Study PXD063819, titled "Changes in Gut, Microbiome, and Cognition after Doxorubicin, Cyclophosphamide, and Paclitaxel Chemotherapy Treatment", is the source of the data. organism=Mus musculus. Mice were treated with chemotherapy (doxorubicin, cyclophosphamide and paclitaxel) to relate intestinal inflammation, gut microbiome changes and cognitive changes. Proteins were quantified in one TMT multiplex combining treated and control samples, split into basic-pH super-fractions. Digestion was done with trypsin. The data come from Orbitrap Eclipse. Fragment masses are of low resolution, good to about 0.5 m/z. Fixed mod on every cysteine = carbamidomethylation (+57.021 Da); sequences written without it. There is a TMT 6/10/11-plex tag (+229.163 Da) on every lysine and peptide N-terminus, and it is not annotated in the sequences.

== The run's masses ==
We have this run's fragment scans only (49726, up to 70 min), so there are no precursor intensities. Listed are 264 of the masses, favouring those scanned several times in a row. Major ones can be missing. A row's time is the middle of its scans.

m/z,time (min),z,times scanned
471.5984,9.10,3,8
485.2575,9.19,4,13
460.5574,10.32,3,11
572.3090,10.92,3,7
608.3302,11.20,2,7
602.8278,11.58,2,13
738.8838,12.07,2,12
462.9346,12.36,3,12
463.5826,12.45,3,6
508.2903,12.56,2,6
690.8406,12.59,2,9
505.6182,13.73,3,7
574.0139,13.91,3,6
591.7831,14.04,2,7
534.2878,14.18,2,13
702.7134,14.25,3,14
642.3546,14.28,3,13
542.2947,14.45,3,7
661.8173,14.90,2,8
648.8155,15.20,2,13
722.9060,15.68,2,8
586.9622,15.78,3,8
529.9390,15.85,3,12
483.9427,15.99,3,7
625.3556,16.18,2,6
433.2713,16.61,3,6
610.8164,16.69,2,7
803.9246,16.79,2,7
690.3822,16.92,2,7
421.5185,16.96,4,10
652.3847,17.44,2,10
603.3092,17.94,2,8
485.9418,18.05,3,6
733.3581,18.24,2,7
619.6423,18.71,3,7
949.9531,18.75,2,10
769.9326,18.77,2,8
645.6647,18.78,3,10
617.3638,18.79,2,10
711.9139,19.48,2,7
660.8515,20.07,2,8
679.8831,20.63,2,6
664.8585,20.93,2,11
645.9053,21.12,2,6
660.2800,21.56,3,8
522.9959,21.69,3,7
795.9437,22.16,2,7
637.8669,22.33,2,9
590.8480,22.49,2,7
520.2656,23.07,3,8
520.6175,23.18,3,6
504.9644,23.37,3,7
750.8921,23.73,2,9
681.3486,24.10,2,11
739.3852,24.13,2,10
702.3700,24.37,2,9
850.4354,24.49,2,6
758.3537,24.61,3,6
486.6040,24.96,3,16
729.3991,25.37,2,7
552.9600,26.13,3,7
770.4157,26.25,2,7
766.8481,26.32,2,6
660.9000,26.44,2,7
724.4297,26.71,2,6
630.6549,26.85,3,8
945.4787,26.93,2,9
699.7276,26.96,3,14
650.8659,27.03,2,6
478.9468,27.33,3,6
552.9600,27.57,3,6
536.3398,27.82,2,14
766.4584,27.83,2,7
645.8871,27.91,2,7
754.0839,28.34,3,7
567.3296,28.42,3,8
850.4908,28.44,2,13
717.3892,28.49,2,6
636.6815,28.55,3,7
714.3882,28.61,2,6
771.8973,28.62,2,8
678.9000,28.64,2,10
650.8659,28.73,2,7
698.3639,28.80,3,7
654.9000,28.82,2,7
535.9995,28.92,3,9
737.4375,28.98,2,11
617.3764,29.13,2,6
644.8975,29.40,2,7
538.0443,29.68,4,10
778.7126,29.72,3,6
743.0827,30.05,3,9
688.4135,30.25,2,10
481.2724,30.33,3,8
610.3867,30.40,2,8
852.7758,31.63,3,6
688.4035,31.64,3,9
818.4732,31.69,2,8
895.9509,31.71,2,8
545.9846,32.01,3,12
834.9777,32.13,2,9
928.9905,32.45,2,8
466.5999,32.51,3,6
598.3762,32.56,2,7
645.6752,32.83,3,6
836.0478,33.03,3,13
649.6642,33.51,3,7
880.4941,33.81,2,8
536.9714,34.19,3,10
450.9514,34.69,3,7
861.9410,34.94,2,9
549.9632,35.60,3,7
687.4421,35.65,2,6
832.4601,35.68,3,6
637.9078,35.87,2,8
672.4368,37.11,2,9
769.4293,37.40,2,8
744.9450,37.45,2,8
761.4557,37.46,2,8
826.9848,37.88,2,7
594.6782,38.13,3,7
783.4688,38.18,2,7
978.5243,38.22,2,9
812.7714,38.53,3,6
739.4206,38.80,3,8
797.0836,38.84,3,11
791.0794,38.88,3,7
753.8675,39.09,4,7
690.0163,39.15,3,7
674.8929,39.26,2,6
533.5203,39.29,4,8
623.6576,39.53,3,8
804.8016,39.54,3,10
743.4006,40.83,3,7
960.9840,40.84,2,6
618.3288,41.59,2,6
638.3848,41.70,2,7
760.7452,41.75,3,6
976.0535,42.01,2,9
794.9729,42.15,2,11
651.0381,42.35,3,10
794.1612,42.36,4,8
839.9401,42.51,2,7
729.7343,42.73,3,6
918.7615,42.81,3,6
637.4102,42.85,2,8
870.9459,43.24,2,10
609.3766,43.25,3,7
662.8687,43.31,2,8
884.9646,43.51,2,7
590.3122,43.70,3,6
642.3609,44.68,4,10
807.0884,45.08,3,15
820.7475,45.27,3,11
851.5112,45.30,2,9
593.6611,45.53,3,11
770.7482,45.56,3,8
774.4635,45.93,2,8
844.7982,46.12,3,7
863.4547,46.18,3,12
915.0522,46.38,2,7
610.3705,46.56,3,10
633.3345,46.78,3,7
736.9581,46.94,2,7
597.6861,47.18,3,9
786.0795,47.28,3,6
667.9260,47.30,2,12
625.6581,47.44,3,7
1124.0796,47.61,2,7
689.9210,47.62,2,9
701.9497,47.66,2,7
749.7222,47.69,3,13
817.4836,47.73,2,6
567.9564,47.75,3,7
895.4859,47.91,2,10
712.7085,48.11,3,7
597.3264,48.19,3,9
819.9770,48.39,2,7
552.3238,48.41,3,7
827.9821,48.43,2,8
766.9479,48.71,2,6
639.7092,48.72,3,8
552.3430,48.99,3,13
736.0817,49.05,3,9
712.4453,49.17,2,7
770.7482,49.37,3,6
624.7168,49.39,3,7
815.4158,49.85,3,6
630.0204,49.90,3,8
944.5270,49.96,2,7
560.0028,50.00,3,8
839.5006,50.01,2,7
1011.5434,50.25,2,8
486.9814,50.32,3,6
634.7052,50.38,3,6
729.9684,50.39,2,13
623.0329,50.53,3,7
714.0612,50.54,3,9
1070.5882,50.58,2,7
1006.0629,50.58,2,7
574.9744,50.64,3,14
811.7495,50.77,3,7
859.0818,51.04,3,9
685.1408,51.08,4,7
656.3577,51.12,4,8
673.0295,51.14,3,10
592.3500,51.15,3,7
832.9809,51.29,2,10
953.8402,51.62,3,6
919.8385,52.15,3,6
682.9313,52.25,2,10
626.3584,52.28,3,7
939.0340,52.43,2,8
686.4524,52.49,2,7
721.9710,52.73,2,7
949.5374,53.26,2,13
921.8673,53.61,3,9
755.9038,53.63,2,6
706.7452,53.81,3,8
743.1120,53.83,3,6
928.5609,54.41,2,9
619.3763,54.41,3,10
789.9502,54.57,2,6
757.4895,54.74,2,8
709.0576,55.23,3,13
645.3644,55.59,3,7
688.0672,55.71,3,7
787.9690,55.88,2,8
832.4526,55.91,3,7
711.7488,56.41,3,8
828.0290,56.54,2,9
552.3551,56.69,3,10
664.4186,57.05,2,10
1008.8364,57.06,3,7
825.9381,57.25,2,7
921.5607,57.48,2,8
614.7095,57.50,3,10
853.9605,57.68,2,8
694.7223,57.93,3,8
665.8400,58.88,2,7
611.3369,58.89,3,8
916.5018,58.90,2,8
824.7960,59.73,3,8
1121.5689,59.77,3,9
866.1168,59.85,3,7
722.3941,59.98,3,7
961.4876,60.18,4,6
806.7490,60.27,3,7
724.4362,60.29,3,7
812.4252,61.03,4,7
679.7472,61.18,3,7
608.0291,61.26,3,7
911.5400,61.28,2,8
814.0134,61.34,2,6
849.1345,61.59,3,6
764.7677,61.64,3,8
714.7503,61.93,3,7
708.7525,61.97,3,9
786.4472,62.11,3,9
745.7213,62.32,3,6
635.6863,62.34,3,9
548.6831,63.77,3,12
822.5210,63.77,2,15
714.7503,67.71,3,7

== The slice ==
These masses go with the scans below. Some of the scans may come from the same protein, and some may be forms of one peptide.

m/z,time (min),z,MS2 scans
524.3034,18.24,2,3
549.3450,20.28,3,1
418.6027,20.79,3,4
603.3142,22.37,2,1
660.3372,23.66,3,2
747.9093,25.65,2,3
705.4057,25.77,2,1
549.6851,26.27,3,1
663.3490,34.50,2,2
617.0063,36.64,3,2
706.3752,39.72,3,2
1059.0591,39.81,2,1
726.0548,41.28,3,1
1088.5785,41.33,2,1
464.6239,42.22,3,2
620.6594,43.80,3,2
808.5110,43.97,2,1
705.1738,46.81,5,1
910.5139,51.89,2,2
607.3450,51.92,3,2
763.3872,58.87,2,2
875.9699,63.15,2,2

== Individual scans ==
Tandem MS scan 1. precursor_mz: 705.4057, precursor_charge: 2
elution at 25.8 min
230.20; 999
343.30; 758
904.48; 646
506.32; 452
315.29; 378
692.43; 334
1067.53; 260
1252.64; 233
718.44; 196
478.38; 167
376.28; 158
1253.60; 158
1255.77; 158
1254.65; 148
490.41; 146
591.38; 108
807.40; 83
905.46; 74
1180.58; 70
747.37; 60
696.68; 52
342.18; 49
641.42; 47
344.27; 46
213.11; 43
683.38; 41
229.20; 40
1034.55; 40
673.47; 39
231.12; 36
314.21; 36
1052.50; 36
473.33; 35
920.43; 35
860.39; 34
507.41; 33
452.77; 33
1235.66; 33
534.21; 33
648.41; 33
Interpreted peaks:
m/z 376.28: y1 +K
m/z 490.41: y2 +N
m/z 591.38: y3 +T
m/z 692.43: y4 +T
m/z 807.40: y5 +D
m/z 904.48: y6 +P
m/z 452.77: y6++
m/z 1067.53: y7 +Y
m/z 534.21: y7++
m/z 343.30: b1 +L
m/z 506.32: b2 +Y
m/z 718.44: b4 +PD
m/z 920.43: b6 +TT
m/z 1034.55: b7 +N
m/z 473.33: y2-NH3
m/z 315.29: a1
m/z 478.38: a2
m/z 507.41: b2 isotope
m/z 905.46: y6 isotope
Shortlist:
  LYPDTTNK - 0.99
Protein: Clarin-3 (Clrn3, Q8BHH8)

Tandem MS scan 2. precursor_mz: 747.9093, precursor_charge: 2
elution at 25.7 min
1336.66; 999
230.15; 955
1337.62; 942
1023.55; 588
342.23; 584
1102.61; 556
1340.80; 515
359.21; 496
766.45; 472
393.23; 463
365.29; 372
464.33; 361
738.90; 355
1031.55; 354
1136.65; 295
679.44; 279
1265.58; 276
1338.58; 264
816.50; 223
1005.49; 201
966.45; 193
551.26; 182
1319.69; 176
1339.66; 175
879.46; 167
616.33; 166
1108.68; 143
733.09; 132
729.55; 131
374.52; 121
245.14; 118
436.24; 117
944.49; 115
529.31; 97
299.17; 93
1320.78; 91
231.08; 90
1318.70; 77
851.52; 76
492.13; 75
Interpreted peaks:
m/z 359.21: y3 +PSR
m/z 529.31: y5 +GI
m/z 616.33: y6 +S
m/z 729.55: y7 +I
m/z 816.50: y8 +S
m/z 944.49: y9 +Q
m/z 1031.55: y10 +S
m/z 1102.61: y11 +A
m/z 393.23: b1 +Y
m/z 464.33: b2 +A
m/z 551.26: b3 +S
m/z 679.44: b4 +Q
m/z 766.45: b5 +S
m/z 879.46: b6 +I
m/z 966.45: b7 +S
m/z 1023.55: b8 +G
m/z 1136.65: b9 +I
m/z 245.14: y2-NH3
m/z 342.23: y3-NH3
m/z 1005.49: b8-H2O
m/z 365.29: a1
m/z 436.24: a2
m/z 851.52: a6
m/z 1108.68: a9
m/z 738.90: p-H2O++
Shortlist:
  YASQSISGIPSR - 0.99
Protein: B2 12-1 anti-human butyrylcholinesterase (BChE) light chain variable region (A0A0M4KPD8)

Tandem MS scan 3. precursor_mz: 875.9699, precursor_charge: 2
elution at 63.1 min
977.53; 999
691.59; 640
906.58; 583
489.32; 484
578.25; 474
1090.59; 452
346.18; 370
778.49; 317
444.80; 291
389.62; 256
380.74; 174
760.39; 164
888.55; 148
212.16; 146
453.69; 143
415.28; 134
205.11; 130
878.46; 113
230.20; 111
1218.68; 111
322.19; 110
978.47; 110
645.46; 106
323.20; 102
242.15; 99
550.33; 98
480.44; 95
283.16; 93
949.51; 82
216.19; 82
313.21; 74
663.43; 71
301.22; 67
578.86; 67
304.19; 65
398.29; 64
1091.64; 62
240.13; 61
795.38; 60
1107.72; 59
Interpreted peaks:
m/z 205.11: y1 +W
m/z 304.19: y2 +V
m/z 301.22: b1 +A
m/z 415.28: b2 +N
m/z 578.25: b3 +Y
m/z 691.59: b4 +L
m/z 778.49: b5 +S
m/z 906.58: b6 +Q
m/z 977.53: b7 +A
m/z 1090.59: b8 +L
m/z 1218.68: b9 +Q
m/z 398.29: b2-NH3
m/z 760.39: b5-H2O
m/z 888.55: b6-H2O
m/z 550.33: a3
m/z 663.43: a4
m/z 878.46: a6
m/z 949.51: a7
m/z 978.47: b7 isotope
m/z 1091.64: b8 isotope
Shortlist:
  ANYLSQALQAGTVW - 0.99
Protein: Aldehyde dehydrogenase, mitochondrial (Aldh2, P47738)

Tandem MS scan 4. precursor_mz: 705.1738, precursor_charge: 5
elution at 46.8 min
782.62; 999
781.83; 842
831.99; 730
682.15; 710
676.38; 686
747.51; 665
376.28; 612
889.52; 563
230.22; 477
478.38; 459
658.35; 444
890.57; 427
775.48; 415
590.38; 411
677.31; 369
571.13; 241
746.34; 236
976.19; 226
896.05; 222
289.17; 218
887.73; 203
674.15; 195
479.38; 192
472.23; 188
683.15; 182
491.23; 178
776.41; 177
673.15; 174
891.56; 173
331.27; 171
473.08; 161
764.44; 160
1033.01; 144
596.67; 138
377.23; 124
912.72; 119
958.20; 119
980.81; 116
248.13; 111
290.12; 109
Interpreted peaks:
m/z 376.28: y1 +K
m/z 491.23: y2 +D
m/z 590.38: y3 +V
m/z 682.15: y8++
m/z 746.34: y9++ +E
m/z 764.44: y16+++
m/z 331.27: b1 +T
m/z 478.38: b2 +F
m/z 676.38: b4 +PT
m/z 775.48: b5 +V
m/z 889.52: b6 +N
m/z 980.81: b16++
m/z 658.35: b4-H2O
m/z 747.51: a5
m/z 377.23: y1 isotope
m/z 479.38: b2 isotope
m/z 677.31: b4 isotope
m/z 776.41: b5 isotope
Shortlist:
  TFPTVNPSTGEVICQVAEGNKEDVDK - 0.99
Protein: Aldehyde dehydrogenase, mitochondrial (Aldh2, P47738)

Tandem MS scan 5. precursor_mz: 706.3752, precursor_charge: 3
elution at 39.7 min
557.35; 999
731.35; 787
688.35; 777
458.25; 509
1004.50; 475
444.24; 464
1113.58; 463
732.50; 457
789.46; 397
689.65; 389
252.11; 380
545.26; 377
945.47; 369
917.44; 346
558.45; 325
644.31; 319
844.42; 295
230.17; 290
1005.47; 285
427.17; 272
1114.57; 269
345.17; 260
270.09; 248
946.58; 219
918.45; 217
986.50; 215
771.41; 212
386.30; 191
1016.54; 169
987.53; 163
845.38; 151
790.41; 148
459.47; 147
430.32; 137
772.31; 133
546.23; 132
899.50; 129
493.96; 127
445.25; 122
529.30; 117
Interpreted peaks:
m/z 444.24: y4
m/z 545.26: y5 +T
m/z 644.31: y6 +V
m/z 731.35: y7 +S
m/z 844.42: y8 +L
m/z 945.47: y9 +T
m/z 1016.54: y10 +A
m/z 1113.58: y11 +P
m/z 345.17: b1 +D
m/z 458.25: b2 +I
m/z 688.35: b4 +VM
m/z 789.46: b5 +T
m/z 917.44: b6 +Q
m/z 1004.50: b7 +S
m/z 427.17: y4-NH3
m/z 771.41: b5-H2O
m/z 899.50: b6-H2O
m/z 986.50: b7-H2O
m/z 430.32: a2
m/z 529.30: a3
m/z 557.35: b3 or y11++
m/z 445.25: y4 isotope
m/z 546.23: y5 isotope
m/z 732.50: y7 isotope
m/z 772.31: b5-H2O isotope
m/z 790.41: b5 isotope
m/z 845.38: y8 isotope
m/z 918.45: b6 isotope
m/z 946.58: y9 isotope
m/z 987.53: b7-H2O isotope
m/z 1005.47: b7 isotope
m/z 1114.57: y11 isotope
Shortlist:
  DIVMTQSPATLSVTPGDR - 0.99
Protein: B2 12-1 anti-human butyrylcholinesterase (BChE) light chain variable region (A0A0M4KPD8)

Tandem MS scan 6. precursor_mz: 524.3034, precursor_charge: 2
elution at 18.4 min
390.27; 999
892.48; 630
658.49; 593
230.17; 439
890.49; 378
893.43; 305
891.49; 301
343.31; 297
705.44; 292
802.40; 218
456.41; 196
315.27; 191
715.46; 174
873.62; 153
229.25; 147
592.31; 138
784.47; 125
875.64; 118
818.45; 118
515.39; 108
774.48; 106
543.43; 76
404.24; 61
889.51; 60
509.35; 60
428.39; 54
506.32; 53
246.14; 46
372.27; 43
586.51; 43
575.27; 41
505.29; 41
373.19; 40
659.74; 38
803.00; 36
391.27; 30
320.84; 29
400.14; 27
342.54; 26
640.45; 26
Interpreted peaks:
m/z 246.14: y2 +AR
m/z 390.27: y4 +GS
m/z 505.29: y5 +D
m/z 592.31: y6 +S
m/z 705.44: y7 +I
m/z 343.31: b1 +L
m/z 456.41: b2 +I
m/z 543.43: b3 +S
m/z 658.49: b4 +D
m/z 715.46: b5 +G
m/z 802.40: b6 +S
m/z 873.62: b7 +A
m/z 229.25: y2-NH3
m/z 372.27: y4-H2O
m/z 575.27: y6-NH3
m/z 640.45: b4-H2O
m/z 784.47: b6-H2O
m/z 428.39: a2
m/z 774.48: a6
m/z 315.27: a1 or y3-H2O
m/z 391.27: y4 isotope
Shortlist:
  LISDGSAR - 0.99
Protein: Leukotriene-B4 omega-hydroxylase 3 (Cyp4f14, Q9EP75)

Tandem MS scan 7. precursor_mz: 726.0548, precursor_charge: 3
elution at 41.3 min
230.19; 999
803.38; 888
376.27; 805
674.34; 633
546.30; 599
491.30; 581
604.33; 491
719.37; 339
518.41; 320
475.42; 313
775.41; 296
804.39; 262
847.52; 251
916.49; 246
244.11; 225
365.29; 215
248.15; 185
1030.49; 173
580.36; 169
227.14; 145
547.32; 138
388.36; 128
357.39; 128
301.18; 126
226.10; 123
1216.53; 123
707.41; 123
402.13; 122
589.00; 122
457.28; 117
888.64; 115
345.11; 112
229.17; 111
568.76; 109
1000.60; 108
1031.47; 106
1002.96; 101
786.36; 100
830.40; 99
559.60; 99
Interpreted peaks:
m/z 376.27: y1 +K
m/z 491.30: y2 +D
m/z 604.33: y3 +L
m/z 719.37: y4 +D
m/z 847.52: y5 +Q
m/z 388.36: b2 +GT
m/z 475.42: b3 +S
m/z 546.30: b4 +A
m/z 674.34: b5 +Q
m/z 803.38: b6 +E
m/z 916.49: b7 +L
m/z 1030.49: b8 +N
m/z 580.36: b9++ +E
m/z 1216.53: b10 +G
m/z 830.40: y5-NH3
m/z 1000.60: y7-NH3
m/z 457.28: b3-H2O
m/z 786.36: b6-NH3
m/z 775.41: a6
m/z 547.32: b4 isotope
m/z 804.39: b6 isotope
m/z 1031.47: b8 isotope
Shortlist:
  GTSAQELNEGLQDLDK - 0.99
Protein: Clarin-3 (Clrn3, Q8BHH8)

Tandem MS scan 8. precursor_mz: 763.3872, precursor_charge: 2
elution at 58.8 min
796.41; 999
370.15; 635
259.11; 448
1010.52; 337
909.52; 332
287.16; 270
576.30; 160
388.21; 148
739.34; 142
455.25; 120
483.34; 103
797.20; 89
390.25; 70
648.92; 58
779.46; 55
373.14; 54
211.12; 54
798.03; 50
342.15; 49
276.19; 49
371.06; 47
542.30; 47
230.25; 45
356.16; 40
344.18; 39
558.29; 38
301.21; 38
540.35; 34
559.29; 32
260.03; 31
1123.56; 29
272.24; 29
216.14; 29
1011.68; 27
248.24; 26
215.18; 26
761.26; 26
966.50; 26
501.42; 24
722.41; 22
Interpreted peaks:
m/z 276.19: y2 +TR
m/z 259.11: y2-NH3
Shortlist:
  M[+15.9949]GGVSGMAGLGSTR - 0.50
  MGGVSGM[+15.9949]AGLGSTR - 0.10
Positional isomers that this scan does not fully resolve.
Protein: Mediator of RNA polymerase II transcription subunit 4 (Med4, Q9CQA5), if the peptide is right

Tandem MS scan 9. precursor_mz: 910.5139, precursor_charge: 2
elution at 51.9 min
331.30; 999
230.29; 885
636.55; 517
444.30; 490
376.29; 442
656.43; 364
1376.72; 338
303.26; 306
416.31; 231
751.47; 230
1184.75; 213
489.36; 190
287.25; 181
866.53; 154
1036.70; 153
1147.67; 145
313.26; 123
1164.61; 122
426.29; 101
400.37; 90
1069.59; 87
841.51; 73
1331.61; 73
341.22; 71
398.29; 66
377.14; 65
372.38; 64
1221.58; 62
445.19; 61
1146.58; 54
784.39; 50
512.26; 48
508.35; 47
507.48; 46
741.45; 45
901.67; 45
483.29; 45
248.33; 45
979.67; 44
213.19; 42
Interpreted peaks:
m/z 376.29: y1 +K
m/z 489.36: y2 +L
m/z 636.55: y3 +F
m/z 751.47: y4 +D
m/z 866.53: y5 +D
m/z 979.67: y6 +L
m/z 1036.70: y7 +G
m/z 1164.61: y8 +Q
m/z 1376.72: y10 +PD
m/z 331.30: b1 +T
m/z 444.30: b2 +L
m/z 656.43: b4 +PD
m/z 784.39: b5 +Q
m/z 841.51: b6 +G
m/z 1069.59: b8 +LD
m/z 1184.75: b9 +D
m/z 1331.61: b10 +F
m/z 1146.58: y8-H2O
m/z 1147.67: y8-NH3
m/z 426.29: b2-H2O
m/z 303.26: a1
m/z 416.31: a2
m/z 901.67: p-H2O++
m/z 377.14: y1 isotope
m/z 445.19: b2 isotope
Shortlist:
  TLPDQGLDDFLK - 0.99
Protein: Leukotriene-B4 omega-hydroxylase 3 (Cyp4f14, Q9EP75)

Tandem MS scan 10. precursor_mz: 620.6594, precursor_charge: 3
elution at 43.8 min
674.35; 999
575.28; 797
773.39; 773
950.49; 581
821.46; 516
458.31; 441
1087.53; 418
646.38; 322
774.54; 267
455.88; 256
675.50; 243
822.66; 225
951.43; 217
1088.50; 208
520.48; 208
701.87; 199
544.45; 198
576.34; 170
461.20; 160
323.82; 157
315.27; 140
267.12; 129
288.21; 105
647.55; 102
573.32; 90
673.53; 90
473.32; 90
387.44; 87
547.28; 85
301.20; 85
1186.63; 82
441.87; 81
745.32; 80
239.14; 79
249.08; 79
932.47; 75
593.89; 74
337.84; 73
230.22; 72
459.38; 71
Interpreted peaks:
m/z 288.21: y2 +IR
m/z 458.31: y4 +AV
m/z 573.32: y5 +D
m/z 821.46: y7 +FT
m/z 950.49: y8 +E
m/z 1087.53: y9 +H
m/z 544.45: y9++
m/z 301.20: b1 +A
m/z 461.20: b2 +C
m/z 575.28: b3 +N
m/z 773.39: b5 +VV
m/z 455.88: b6++ +H
m/z 520.48: b7++ +E
m/z 701.87: b10++ +FTD
m/z 932.47: y8-H2O
m/z 547.28: a3
m/z 646.38: a4
m/z 745.32: a5
m/z 387.44: b5++ or y3
m/z 674.35: y6 or b4
m/z 1186.63: y10 or b8
m/z 459.38: y4 isotope
m/z 576.34: b3 isotope
m/z 774.54: b5 isotope
m/z 951.43: y8 isotope
m/z 1088.50: y9 isotope
Shortlist:
  ACNVVHEFTDAVIR - 0.99
Protein: Leukotriene-B4 omega-hydroxylase 3 (Cyp4f14, Q9EP75)

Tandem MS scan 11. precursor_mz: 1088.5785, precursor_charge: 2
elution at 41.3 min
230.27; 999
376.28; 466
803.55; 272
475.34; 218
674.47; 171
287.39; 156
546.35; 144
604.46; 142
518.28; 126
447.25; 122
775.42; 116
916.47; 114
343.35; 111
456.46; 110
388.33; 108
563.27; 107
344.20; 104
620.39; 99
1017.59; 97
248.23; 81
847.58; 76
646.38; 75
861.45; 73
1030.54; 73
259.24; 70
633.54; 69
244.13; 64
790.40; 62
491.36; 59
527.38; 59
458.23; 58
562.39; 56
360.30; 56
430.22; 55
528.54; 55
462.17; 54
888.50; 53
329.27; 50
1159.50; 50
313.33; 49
Same neutral mass as scan 7, at another charge and at about the same time. Shared peaks include scan 7's b5, b6, b7, b8, y1, y2, y3 and y5.
Interpreted peaks:
m/z 376.28: y1 +K
m/z 491.36: y2 +D
m/z 604.46: y3 +L
m/z 847.58: y5 +QD
m/z 1017.59: y7 +GL
m/z 287.39: b1 +G
m/z 388.33: b2 +T
m/z 475.34: b3 +S
m/z 546.35: b4 +A
m/z 674.47: b5 +Q
m/z 803.55: b6 +E
m/z 916.47: b7 +L
m/z 1030.54: b8 +N
m/z 1159.50: b9 +E
m/z 259.24: a1
m/z 360.30: a2
m/z 447.25: a3
m/z 518.28: a4
m/z 646.38: a5
m/z 775.42: a6
m/z 888.50: a7
Shortlist:
  GTSAQELNEGLQDLDK - 0.99
Protein: Clarin-3 (Clrn3, Q8BHH8)

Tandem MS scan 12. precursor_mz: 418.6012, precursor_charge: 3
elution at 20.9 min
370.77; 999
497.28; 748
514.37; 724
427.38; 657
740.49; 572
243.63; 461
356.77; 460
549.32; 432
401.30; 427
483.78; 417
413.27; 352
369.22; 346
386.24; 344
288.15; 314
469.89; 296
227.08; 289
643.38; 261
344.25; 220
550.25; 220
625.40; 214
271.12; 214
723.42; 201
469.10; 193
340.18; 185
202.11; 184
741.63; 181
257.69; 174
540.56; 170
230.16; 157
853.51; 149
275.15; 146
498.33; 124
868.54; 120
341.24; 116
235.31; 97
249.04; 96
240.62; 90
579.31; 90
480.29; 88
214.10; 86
Interpreted peaks:
m/z 288.15: y2 +LR
m/z 401.30: y3 +I
m/z 643.38: y5 +EL
m/z 740.49: y6 +P
m/z 868.54: y7 +Q
m/z 386.24: b1 +R
m/z 853.51: b5
m/z 427.38: b5++
m/z 483.78: b6++ +I
m/z 540.56: b7++ +L
m/z 625.40: y5-H2O
m/z 497.28: b2-NH3
m/z 257.69: y4++ or b2++
m/z 370.77: y6++ or b4++
m/z 514.37: y4 or b2
m/z 723.42: y6-NH3 or b4-NH3
m/z 498.33: b2-NH3 isotope
m/z 741.63: y6 isotope
Shortlist:
  RQPELILR - 0.99
Protein: Leukotriene-B4 omega-hydroxylase 3 (Cyp4f14, Q9EP75)

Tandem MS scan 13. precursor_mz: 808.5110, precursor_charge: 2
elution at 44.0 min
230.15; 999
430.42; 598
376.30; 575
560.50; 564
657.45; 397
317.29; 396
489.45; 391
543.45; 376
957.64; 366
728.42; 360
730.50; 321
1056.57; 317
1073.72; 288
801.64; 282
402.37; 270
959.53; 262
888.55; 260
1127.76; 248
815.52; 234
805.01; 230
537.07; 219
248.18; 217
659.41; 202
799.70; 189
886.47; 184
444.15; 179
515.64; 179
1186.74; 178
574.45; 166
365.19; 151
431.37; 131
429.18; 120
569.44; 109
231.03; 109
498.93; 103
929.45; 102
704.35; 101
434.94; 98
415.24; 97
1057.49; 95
Interpreted peaks:
m/z 376.30: y1 +K
m/z 489.45: y2 +L
m/z 560.50: y3 +A
m/z 659.41: y4 +V
m/z 730.50: y5 +A
m/z 801.64: y6 +A
m/z 888.55: y7 +S
m/z 959.53: y8 +A
m/z 1073.72: y9 +N
m/z 1186.74: y10 +L
m/z 317.29: b1 +S
m/z 430.42: b2 +I
m/z 543.45: b3 +L
m/z 657.45: b4 +N
m/z 728.42: b5 +A
m/z 815.52: b6 +S
m/z 886.47: b7 +A
m/z 957.64: b8 +A
m/z 1056.57: b9 +V
m/z 1127.76: b10 +A
m/z 402.37: a2
m/z 799.70: p-H2O++
m/z 431.37: b2 isotope
m/z 1057.49: b9 isotope
Shortlist:
  SILNASAAVALK - 0.99
Protein: Leukotriene-B4 omega-hydroxylase 3 (Cyp4f14, Q9EP75)

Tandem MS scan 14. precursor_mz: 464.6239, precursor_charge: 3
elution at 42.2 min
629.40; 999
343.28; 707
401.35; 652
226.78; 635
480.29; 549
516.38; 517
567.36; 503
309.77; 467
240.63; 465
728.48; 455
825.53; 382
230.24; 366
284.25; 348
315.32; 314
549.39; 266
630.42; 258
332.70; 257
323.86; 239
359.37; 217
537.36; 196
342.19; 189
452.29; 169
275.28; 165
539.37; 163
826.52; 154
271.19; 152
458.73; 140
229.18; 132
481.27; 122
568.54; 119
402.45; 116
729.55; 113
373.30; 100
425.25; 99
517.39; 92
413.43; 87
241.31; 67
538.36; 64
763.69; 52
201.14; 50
Interpreted peaks:
m/z 401.35: y3 +LLR
m/z 201.14: y3++
m/z 516.38: y4 +D
m/z 629.40: y5 +I
m/z 728.48: y6 +V
m/z 825.53: y7 +P
m/z 413.43: y7++
m/z 343.28: b1 +L
m/z 480.29: b2 +H
m/z 240.63: b2++
m/z 567.36: b3 +S
m/z 284.25: b3++
m/z 332.70: b4++ +P
m/z 271.19: y2-NH3
m/z 549.39: b3-H2O
m/z 373.30: b5-H2O++
m/z 452.29: a2
m/z 539.37: a3
m/z 315.32: a1 or y5++
m/z 458.73: p-H2O+++
m/z 402.45: y3 isotope
m/z 481.27: b2 isotope
m/z 517.39: y4 isotope
m/z 568.54: b3 isotope
m/z 630.42: y5 isotope
m/z 729.55: y6 isotope
m/z 826.52: y7 isotope
Shortlist:
  LHSPVIDLLR - 0.99
Protein: a variant or close relative of Leukotriene-B4 omega-hydroxylase 3 (Cyp4f14, Q9EP75)

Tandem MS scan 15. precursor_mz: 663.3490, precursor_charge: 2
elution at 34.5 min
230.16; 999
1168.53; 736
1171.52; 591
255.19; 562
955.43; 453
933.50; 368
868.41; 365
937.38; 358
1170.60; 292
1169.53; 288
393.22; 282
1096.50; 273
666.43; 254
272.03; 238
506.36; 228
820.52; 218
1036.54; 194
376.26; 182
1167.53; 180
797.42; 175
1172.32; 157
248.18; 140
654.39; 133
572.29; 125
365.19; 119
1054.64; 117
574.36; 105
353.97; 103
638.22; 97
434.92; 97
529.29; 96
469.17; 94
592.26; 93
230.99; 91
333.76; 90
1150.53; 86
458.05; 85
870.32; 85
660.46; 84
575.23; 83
Interpreted peaks:
m/z 529.29: y5
m/z 660.46: y6 +M
m/z 820.52: y7 +C
m/z 933.50: y8 +L
m/z 393.22: b1 +Y
m/z 506.36: b2 +L
m/z 666.43: b3 +C
m/z 797.42: b4 +M
m/z 868.41: b5 +A
m/z 955.43: b6 +S
m/z 1054.64: b7 +V
m/z 255.19: y2-NH3
m/z 937.38: b6-H2O
m/z 1036.54: b7-H2O
m/z 365.19: a1
m/z 654.39: p-H2O++
Shortlist:
  YLCMASVPR - 0.99
Protein: Cell surface glycoprotein MUC18 (Mcam, Q8R2Y2)

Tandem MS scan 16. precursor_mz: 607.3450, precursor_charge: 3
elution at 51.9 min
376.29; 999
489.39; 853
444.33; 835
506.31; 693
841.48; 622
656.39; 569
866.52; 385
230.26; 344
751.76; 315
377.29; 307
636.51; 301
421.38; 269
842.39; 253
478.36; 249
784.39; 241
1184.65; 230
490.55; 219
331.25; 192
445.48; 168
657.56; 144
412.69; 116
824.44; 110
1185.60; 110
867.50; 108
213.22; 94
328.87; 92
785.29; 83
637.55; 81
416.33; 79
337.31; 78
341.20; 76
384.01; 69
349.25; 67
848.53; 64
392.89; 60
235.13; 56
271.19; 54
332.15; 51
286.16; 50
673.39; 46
Same neutral mass as scan 9, at another charge and at about the same time. Recurring here: that scan's b4, b5, b6, b9, y1, y2, y3 and y5.
Interpreted peaks:
m/z 376.29: y1 +K
m/z 489.39: y2 +L
m/z 636.51: y3 +F
m/z 866.52: y5 +DD
m/z 331.25: b1 +T
m/z 444.33: b2 +L
m/z 271.19: b3++ +P
m/z 656.39: b4 +D
m/z 328.87: b4++
m/z 784.39: b5 +Q
m/z 392.89: b5++
m/z 841.48: b6 +G
m/z 421.38: b6++
m/z 1184.65: b9 +LDD
m/z 848.53: y5-H2O
m/z 824.44: b6-NH3
m/z 416.33: a2
m/z 377.29: y1 isotope
m/z 445.48: b2 isotope
m/z 637.55: y3 isotope
m/z 657.56: b4 isotope
m/z 785.29: b5 isotope
m/z 842.39: b6 isotope
m/z 867.50: y5 isotope
m/z 1185.60: b9 isotope
Shortlist:
  TLPDQGLDDFLK - 0.99
Protein: Leukotriene-B4 omega-hydroxylase 3 (Cyp4f14, Q9EP75)

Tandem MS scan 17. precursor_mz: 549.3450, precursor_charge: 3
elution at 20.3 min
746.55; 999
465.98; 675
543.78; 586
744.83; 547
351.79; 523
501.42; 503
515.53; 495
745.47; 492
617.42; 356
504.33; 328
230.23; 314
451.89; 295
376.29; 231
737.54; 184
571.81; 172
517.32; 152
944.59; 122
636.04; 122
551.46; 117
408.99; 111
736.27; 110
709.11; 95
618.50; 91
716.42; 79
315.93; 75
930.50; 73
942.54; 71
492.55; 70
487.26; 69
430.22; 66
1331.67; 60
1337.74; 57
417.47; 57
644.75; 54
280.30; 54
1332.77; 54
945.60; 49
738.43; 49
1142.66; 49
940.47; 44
Interpreted peaks:
m/z 376.29: y1 +K
m/z 504.33: y2 +Q
m/z 617.42: y3 +L
m/z 716.42: y4 +V
m/z 944.59: y6 +NN
m/z 351.79: b2++ +KD
m/z 408.99: b3++ +N
m/z 930.50: b4 +N
m/z 465.98: b4++
m/z 515.53: b5++ +V
m/z 1142.66: b6 +L
m/z 571.81: b6++
m/z 636.04: b7++ +Q
m/z 487.26: y2-NH3
m/z 618.50: y3 isotope
m/z 945.60: y6 isotope
Shortlist:
  KDNNVLQK - 0.99
Protein: NADH-ubiquinone oxidoreductase chain 4 (Mtnd4, P03911)

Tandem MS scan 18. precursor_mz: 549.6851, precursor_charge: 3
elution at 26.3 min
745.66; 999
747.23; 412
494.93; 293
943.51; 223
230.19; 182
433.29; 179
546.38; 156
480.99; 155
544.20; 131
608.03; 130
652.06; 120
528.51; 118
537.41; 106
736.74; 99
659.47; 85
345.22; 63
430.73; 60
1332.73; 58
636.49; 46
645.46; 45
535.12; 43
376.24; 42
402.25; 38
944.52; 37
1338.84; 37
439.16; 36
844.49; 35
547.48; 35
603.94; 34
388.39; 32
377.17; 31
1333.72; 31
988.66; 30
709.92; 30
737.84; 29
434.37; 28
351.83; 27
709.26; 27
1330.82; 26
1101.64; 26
Interpreted peaks:
m/z 376.24: y1 +K
m/z 433.29: y2 +G
m/z 546.38: y3 +L
m/z 659.47: y4 +L
m/z 844.49: y6 +GQ
m/z 652.06: y8++ +KT
m/z 345.22: b1 +D
m/z 351.83: b2++ +K
m/z 402.25: b3++ +T
m/z 430.73: b4++ +G
m/z 988.66: b5 +Q
m/z 494.93: b5++
m/z 1101.64: b6 +L
m/z 608.03: b7++ +L
m/z 636.49: b8++ +G
m/z 528.51: y3-H2O
m/z 434.37: y2 isotope
m/z 547.48: y3 isotope
Shortlist:
  DKTGQLLGK - 0.99
Protein: Cell surface glycoprotein MUC18 (Mcam, Q8R2Y2)

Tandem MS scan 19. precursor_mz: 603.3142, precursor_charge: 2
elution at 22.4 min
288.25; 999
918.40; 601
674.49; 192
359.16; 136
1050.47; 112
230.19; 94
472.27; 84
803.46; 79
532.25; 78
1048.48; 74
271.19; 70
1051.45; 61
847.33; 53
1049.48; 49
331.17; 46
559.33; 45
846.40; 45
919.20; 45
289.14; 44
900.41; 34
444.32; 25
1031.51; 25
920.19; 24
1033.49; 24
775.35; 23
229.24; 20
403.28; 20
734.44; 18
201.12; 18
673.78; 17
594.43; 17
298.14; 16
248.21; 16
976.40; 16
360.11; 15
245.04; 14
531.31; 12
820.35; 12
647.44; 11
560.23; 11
Interpreted peaks:
m/z 288.25: y2 +IR
m/z 403.28: y3 +D
m/z 532.25: y4 +E
m/z 847.33: y7 +LSD
m/z 359.16: b1 +E
m/z 472.27: b2 +L
m/z 559.33: b3 +S
m/z 674.49: b4 +D
m/z 803.46: b5 +E
m/z 918.40: b6 +D
m/z 1031.51: b7 +I
m/z 271.19: y2-NH3
m/z 900.41: b6-H2O
m/z 331.17: a1
m/z 444.32: a2
m/z 531.31: a3
m/z 775.35: a5
m/z 360.11: b1 isotope
m/z 560.23: b3 isotope
Shortlist:
  ELSDEDIR - 0.99
Protein: Leukotriene-B4 omega-hydroxylase 3 (Cyp4f14, Q9EP75)

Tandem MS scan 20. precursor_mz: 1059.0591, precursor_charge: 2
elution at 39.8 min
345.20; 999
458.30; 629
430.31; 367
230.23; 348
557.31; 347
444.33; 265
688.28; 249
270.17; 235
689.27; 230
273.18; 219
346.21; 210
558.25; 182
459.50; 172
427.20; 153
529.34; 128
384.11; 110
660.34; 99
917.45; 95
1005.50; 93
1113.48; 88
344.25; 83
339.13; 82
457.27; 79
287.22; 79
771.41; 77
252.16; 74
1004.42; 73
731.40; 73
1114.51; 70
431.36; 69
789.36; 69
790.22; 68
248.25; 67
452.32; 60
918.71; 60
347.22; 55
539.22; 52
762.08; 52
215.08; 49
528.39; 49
The same neutral mass as scan 5, in a different charge state and at about the same time. The peaks in common include scan 5's b2, b4, b5, b6, b7, y4, y7 and y11.
Interpreted peaks:
m/z 444.33: y4
m/z 731.40: y7 +SVT
m/z 1113.48: y11
m/z 345.20: b1 +D
m/z 458.30: b2 +I
m/z 557.31: b3 +V
m/z 688.28: b4 +M
m/z 789.36: b5 +T
m/z 917.45: b6 +Q
m/z 1004.42: b7 +S
m/z 273.18: y2-NH3
m/z 427.20: y4-NH3
m/z 539.22: b3-H2O
m/z 771.41: b5-H2O
m/z 430.31: a2
m/z 529.34: a3
m/z 660.34: a4
m/z 1114.51: y11 isotope
Shortlist:
  DIVMTQSPATLSVTPGDR - 0.99
Protein: B2 12-1 anti-human butyrylcholinesterase (BChE) light chain variable region (A0A0M4KPD8)

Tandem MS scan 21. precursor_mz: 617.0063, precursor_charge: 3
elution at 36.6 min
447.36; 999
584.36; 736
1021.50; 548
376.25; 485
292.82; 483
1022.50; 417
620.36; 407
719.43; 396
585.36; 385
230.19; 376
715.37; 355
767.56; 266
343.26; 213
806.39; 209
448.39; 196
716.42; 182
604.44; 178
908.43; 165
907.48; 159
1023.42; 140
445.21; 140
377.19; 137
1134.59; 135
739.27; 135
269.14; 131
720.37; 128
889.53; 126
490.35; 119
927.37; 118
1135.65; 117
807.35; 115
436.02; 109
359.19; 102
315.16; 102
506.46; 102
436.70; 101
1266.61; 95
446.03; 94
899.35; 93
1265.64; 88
Interpreted peaks:
m/z 376.25: y1 +K
m/z 447.36: y2 +A
m/z 584.36: y3 +H
m/z 292.82: y3++
m/z 715.37: y4 +M
m/z 343.26: b1 +I
m/z 490.35: b2 +F
m/z 604.44: b3 +N
m/z 719.43: b4 +D
m/z 806.39: b5 +S
m/z 907.48: b6 +T
m/z 1021.50: b7 +N
m/z 1134.59: b8 +I
m/z 1265.64: b9 +M
m/z 359.19: y1-NH3
m/z 445.21: b6-H2O++
m/z 315.16: a1 or y6+++
m/z 377.19: y1 isotope
m/z 448.39: y2 isotope
m/z 716.42: y4 isotope
m/z 720.37: b4 isotope
m/z 807.35: b5 isotope
m/z 1022.50: b7 isotope
m/z 1135.65: b8 isotope
Shortlist:
  IFNDSTNIMHAK - 0.99
Protein: Leukotriene-B4 omega-hydroxylase 3 (Cyp4f14, Q9EP75)

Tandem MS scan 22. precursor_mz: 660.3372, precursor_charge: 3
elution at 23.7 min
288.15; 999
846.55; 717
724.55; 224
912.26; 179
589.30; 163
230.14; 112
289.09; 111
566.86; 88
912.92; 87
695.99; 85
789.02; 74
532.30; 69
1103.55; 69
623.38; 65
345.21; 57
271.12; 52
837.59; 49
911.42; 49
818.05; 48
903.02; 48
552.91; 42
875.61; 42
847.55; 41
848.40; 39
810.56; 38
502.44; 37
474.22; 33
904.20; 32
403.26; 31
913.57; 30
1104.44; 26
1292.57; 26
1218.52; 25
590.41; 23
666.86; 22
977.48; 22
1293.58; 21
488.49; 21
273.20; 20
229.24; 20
Compared with scan 19, this peptide measures about 773.38 Da heavier. Shared peaks include that scan's y2, y3 and y4.
Interpreted peaks:
m/z 288.15: y2 +IR
m/z 403.26: y3 +D
m/z 532.30: y4 +E
m/z 695.99: y10++
m/z 818.05: y12++ +ED
m/z 345.21: b1 +D
m/z 474.22: b2 +E
m/z 589.30: b3 +D
m/z 502.44: b5++ +GK
m/z 566.86: b6++ +E
m/z 623.38: b7++ +L
m/z 666.86: b8++ +S
m/z 724.55: b9++ +D
m/z 789.02: b10++ +E
m/z 846.55: b11++ +D
m/z 903.02: b12++ +I
m/z 271.12: y2-NH3
m/z 837.59: b11-H2O++
m/z 590.41: b3 isotope
Shortlist:
  DEDGKELSDEDIR - 0.99
Protein: Leukotriene-B4 omega-hydroxylase 3 (Cyp4f14, Q9EP75)

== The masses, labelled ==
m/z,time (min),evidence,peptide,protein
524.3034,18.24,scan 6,LISDGSAR,Cyp4f14
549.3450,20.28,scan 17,KDNNVLQK,Mtnd4
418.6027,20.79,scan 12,RQPELILR,Cyp4f14
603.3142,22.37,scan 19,ELSDEDIR,Cyp4f14
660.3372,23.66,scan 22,DEDGKELSDEDIR,Cyp4f14
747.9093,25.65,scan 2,YASQSISGIPSR,B2 12-1 anti-human butyrylcholinesterase (BChE) light chain variable region (A0A0M4KPD8)
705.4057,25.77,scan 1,LYPDTTNK,Clrn3
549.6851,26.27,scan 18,DKTGQLLGK,Mcam
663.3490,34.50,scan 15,YLCMASVPR,Mcam
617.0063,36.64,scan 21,IFNDSTNIMHAK,Cyp4f14
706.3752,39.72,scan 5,DIVMTQSPATLSVTPGDR,B2 12-1 anti-human butyrylcholinesterase (BChE) light chain variable region (A0A0M4KPD8)
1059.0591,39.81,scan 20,DIVMTQSPATLSVTPGDR,B2 12-1 anti-human butyrylcholinesterase (BChE) light chain variable region (A0A0M4KPD8)
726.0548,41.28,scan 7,GTSAQELNEGLQDLDK,Clrn3
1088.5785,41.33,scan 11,GTSAQELNEGLQDLDK,Clrn3
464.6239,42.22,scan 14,LHSPVIDLLR,a variant or close relative of Cyp4f14
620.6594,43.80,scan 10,ACNVVHEFTDAVIR,Cyp4f14
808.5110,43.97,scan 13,SILNASAAVALK,Cyp4f14
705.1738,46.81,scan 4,TFPTVNPSTGEVICQVAEGNKEDVDK,Aldh2
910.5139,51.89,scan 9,TLPDQGLDDFLK,Cyp4f14
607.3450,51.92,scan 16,TLPDQGLDDFLK,Cyp4f14
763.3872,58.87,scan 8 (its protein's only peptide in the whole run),M[+15.9949]GGVSGMAGLGSTR (only a guess),"Med4, if the peptide is right (rests on one peptide)"
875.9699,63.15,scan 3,ANYLSQALQAGTVW,Aldh2

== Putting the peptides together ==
- Scans 1, 7 and 11: 2 peptides of Clarin-3 (Clrn3, Q8BHH8). These scans cover residues 58-73 and 164-171 of its 226 residues.
- Scans 2, 5 and 20: 2 peptides of B2 12-1 anti-human butyrylcholinesterase (BChE) light chain variable region (A0A0M4KPD8). These scans cover residues 1-18 and 50-61 of its 107 residues.
- Scans 3 and 4: 2 peptides of Aldehyde dehydrogenase, mitochondrial (Aldh2, P47738). These scans cover residues 55-80 and 458-471 of its 519 residues.
- Scans 6, 9, 10, 12, 13, 14, 16, 19, 21 and 22: 9 peptides of Leukotriene-B4 omega-hydroxylase 3 (Cyp4f14, Q9EP75) or of its close relatives.
- Scans 15 and 18: 2 peptides of Cell surface glycoprotein MUC18 (Mcam, Q8R2Y2). These scans cover residues 382-390 and 407-415 of its 648 residues.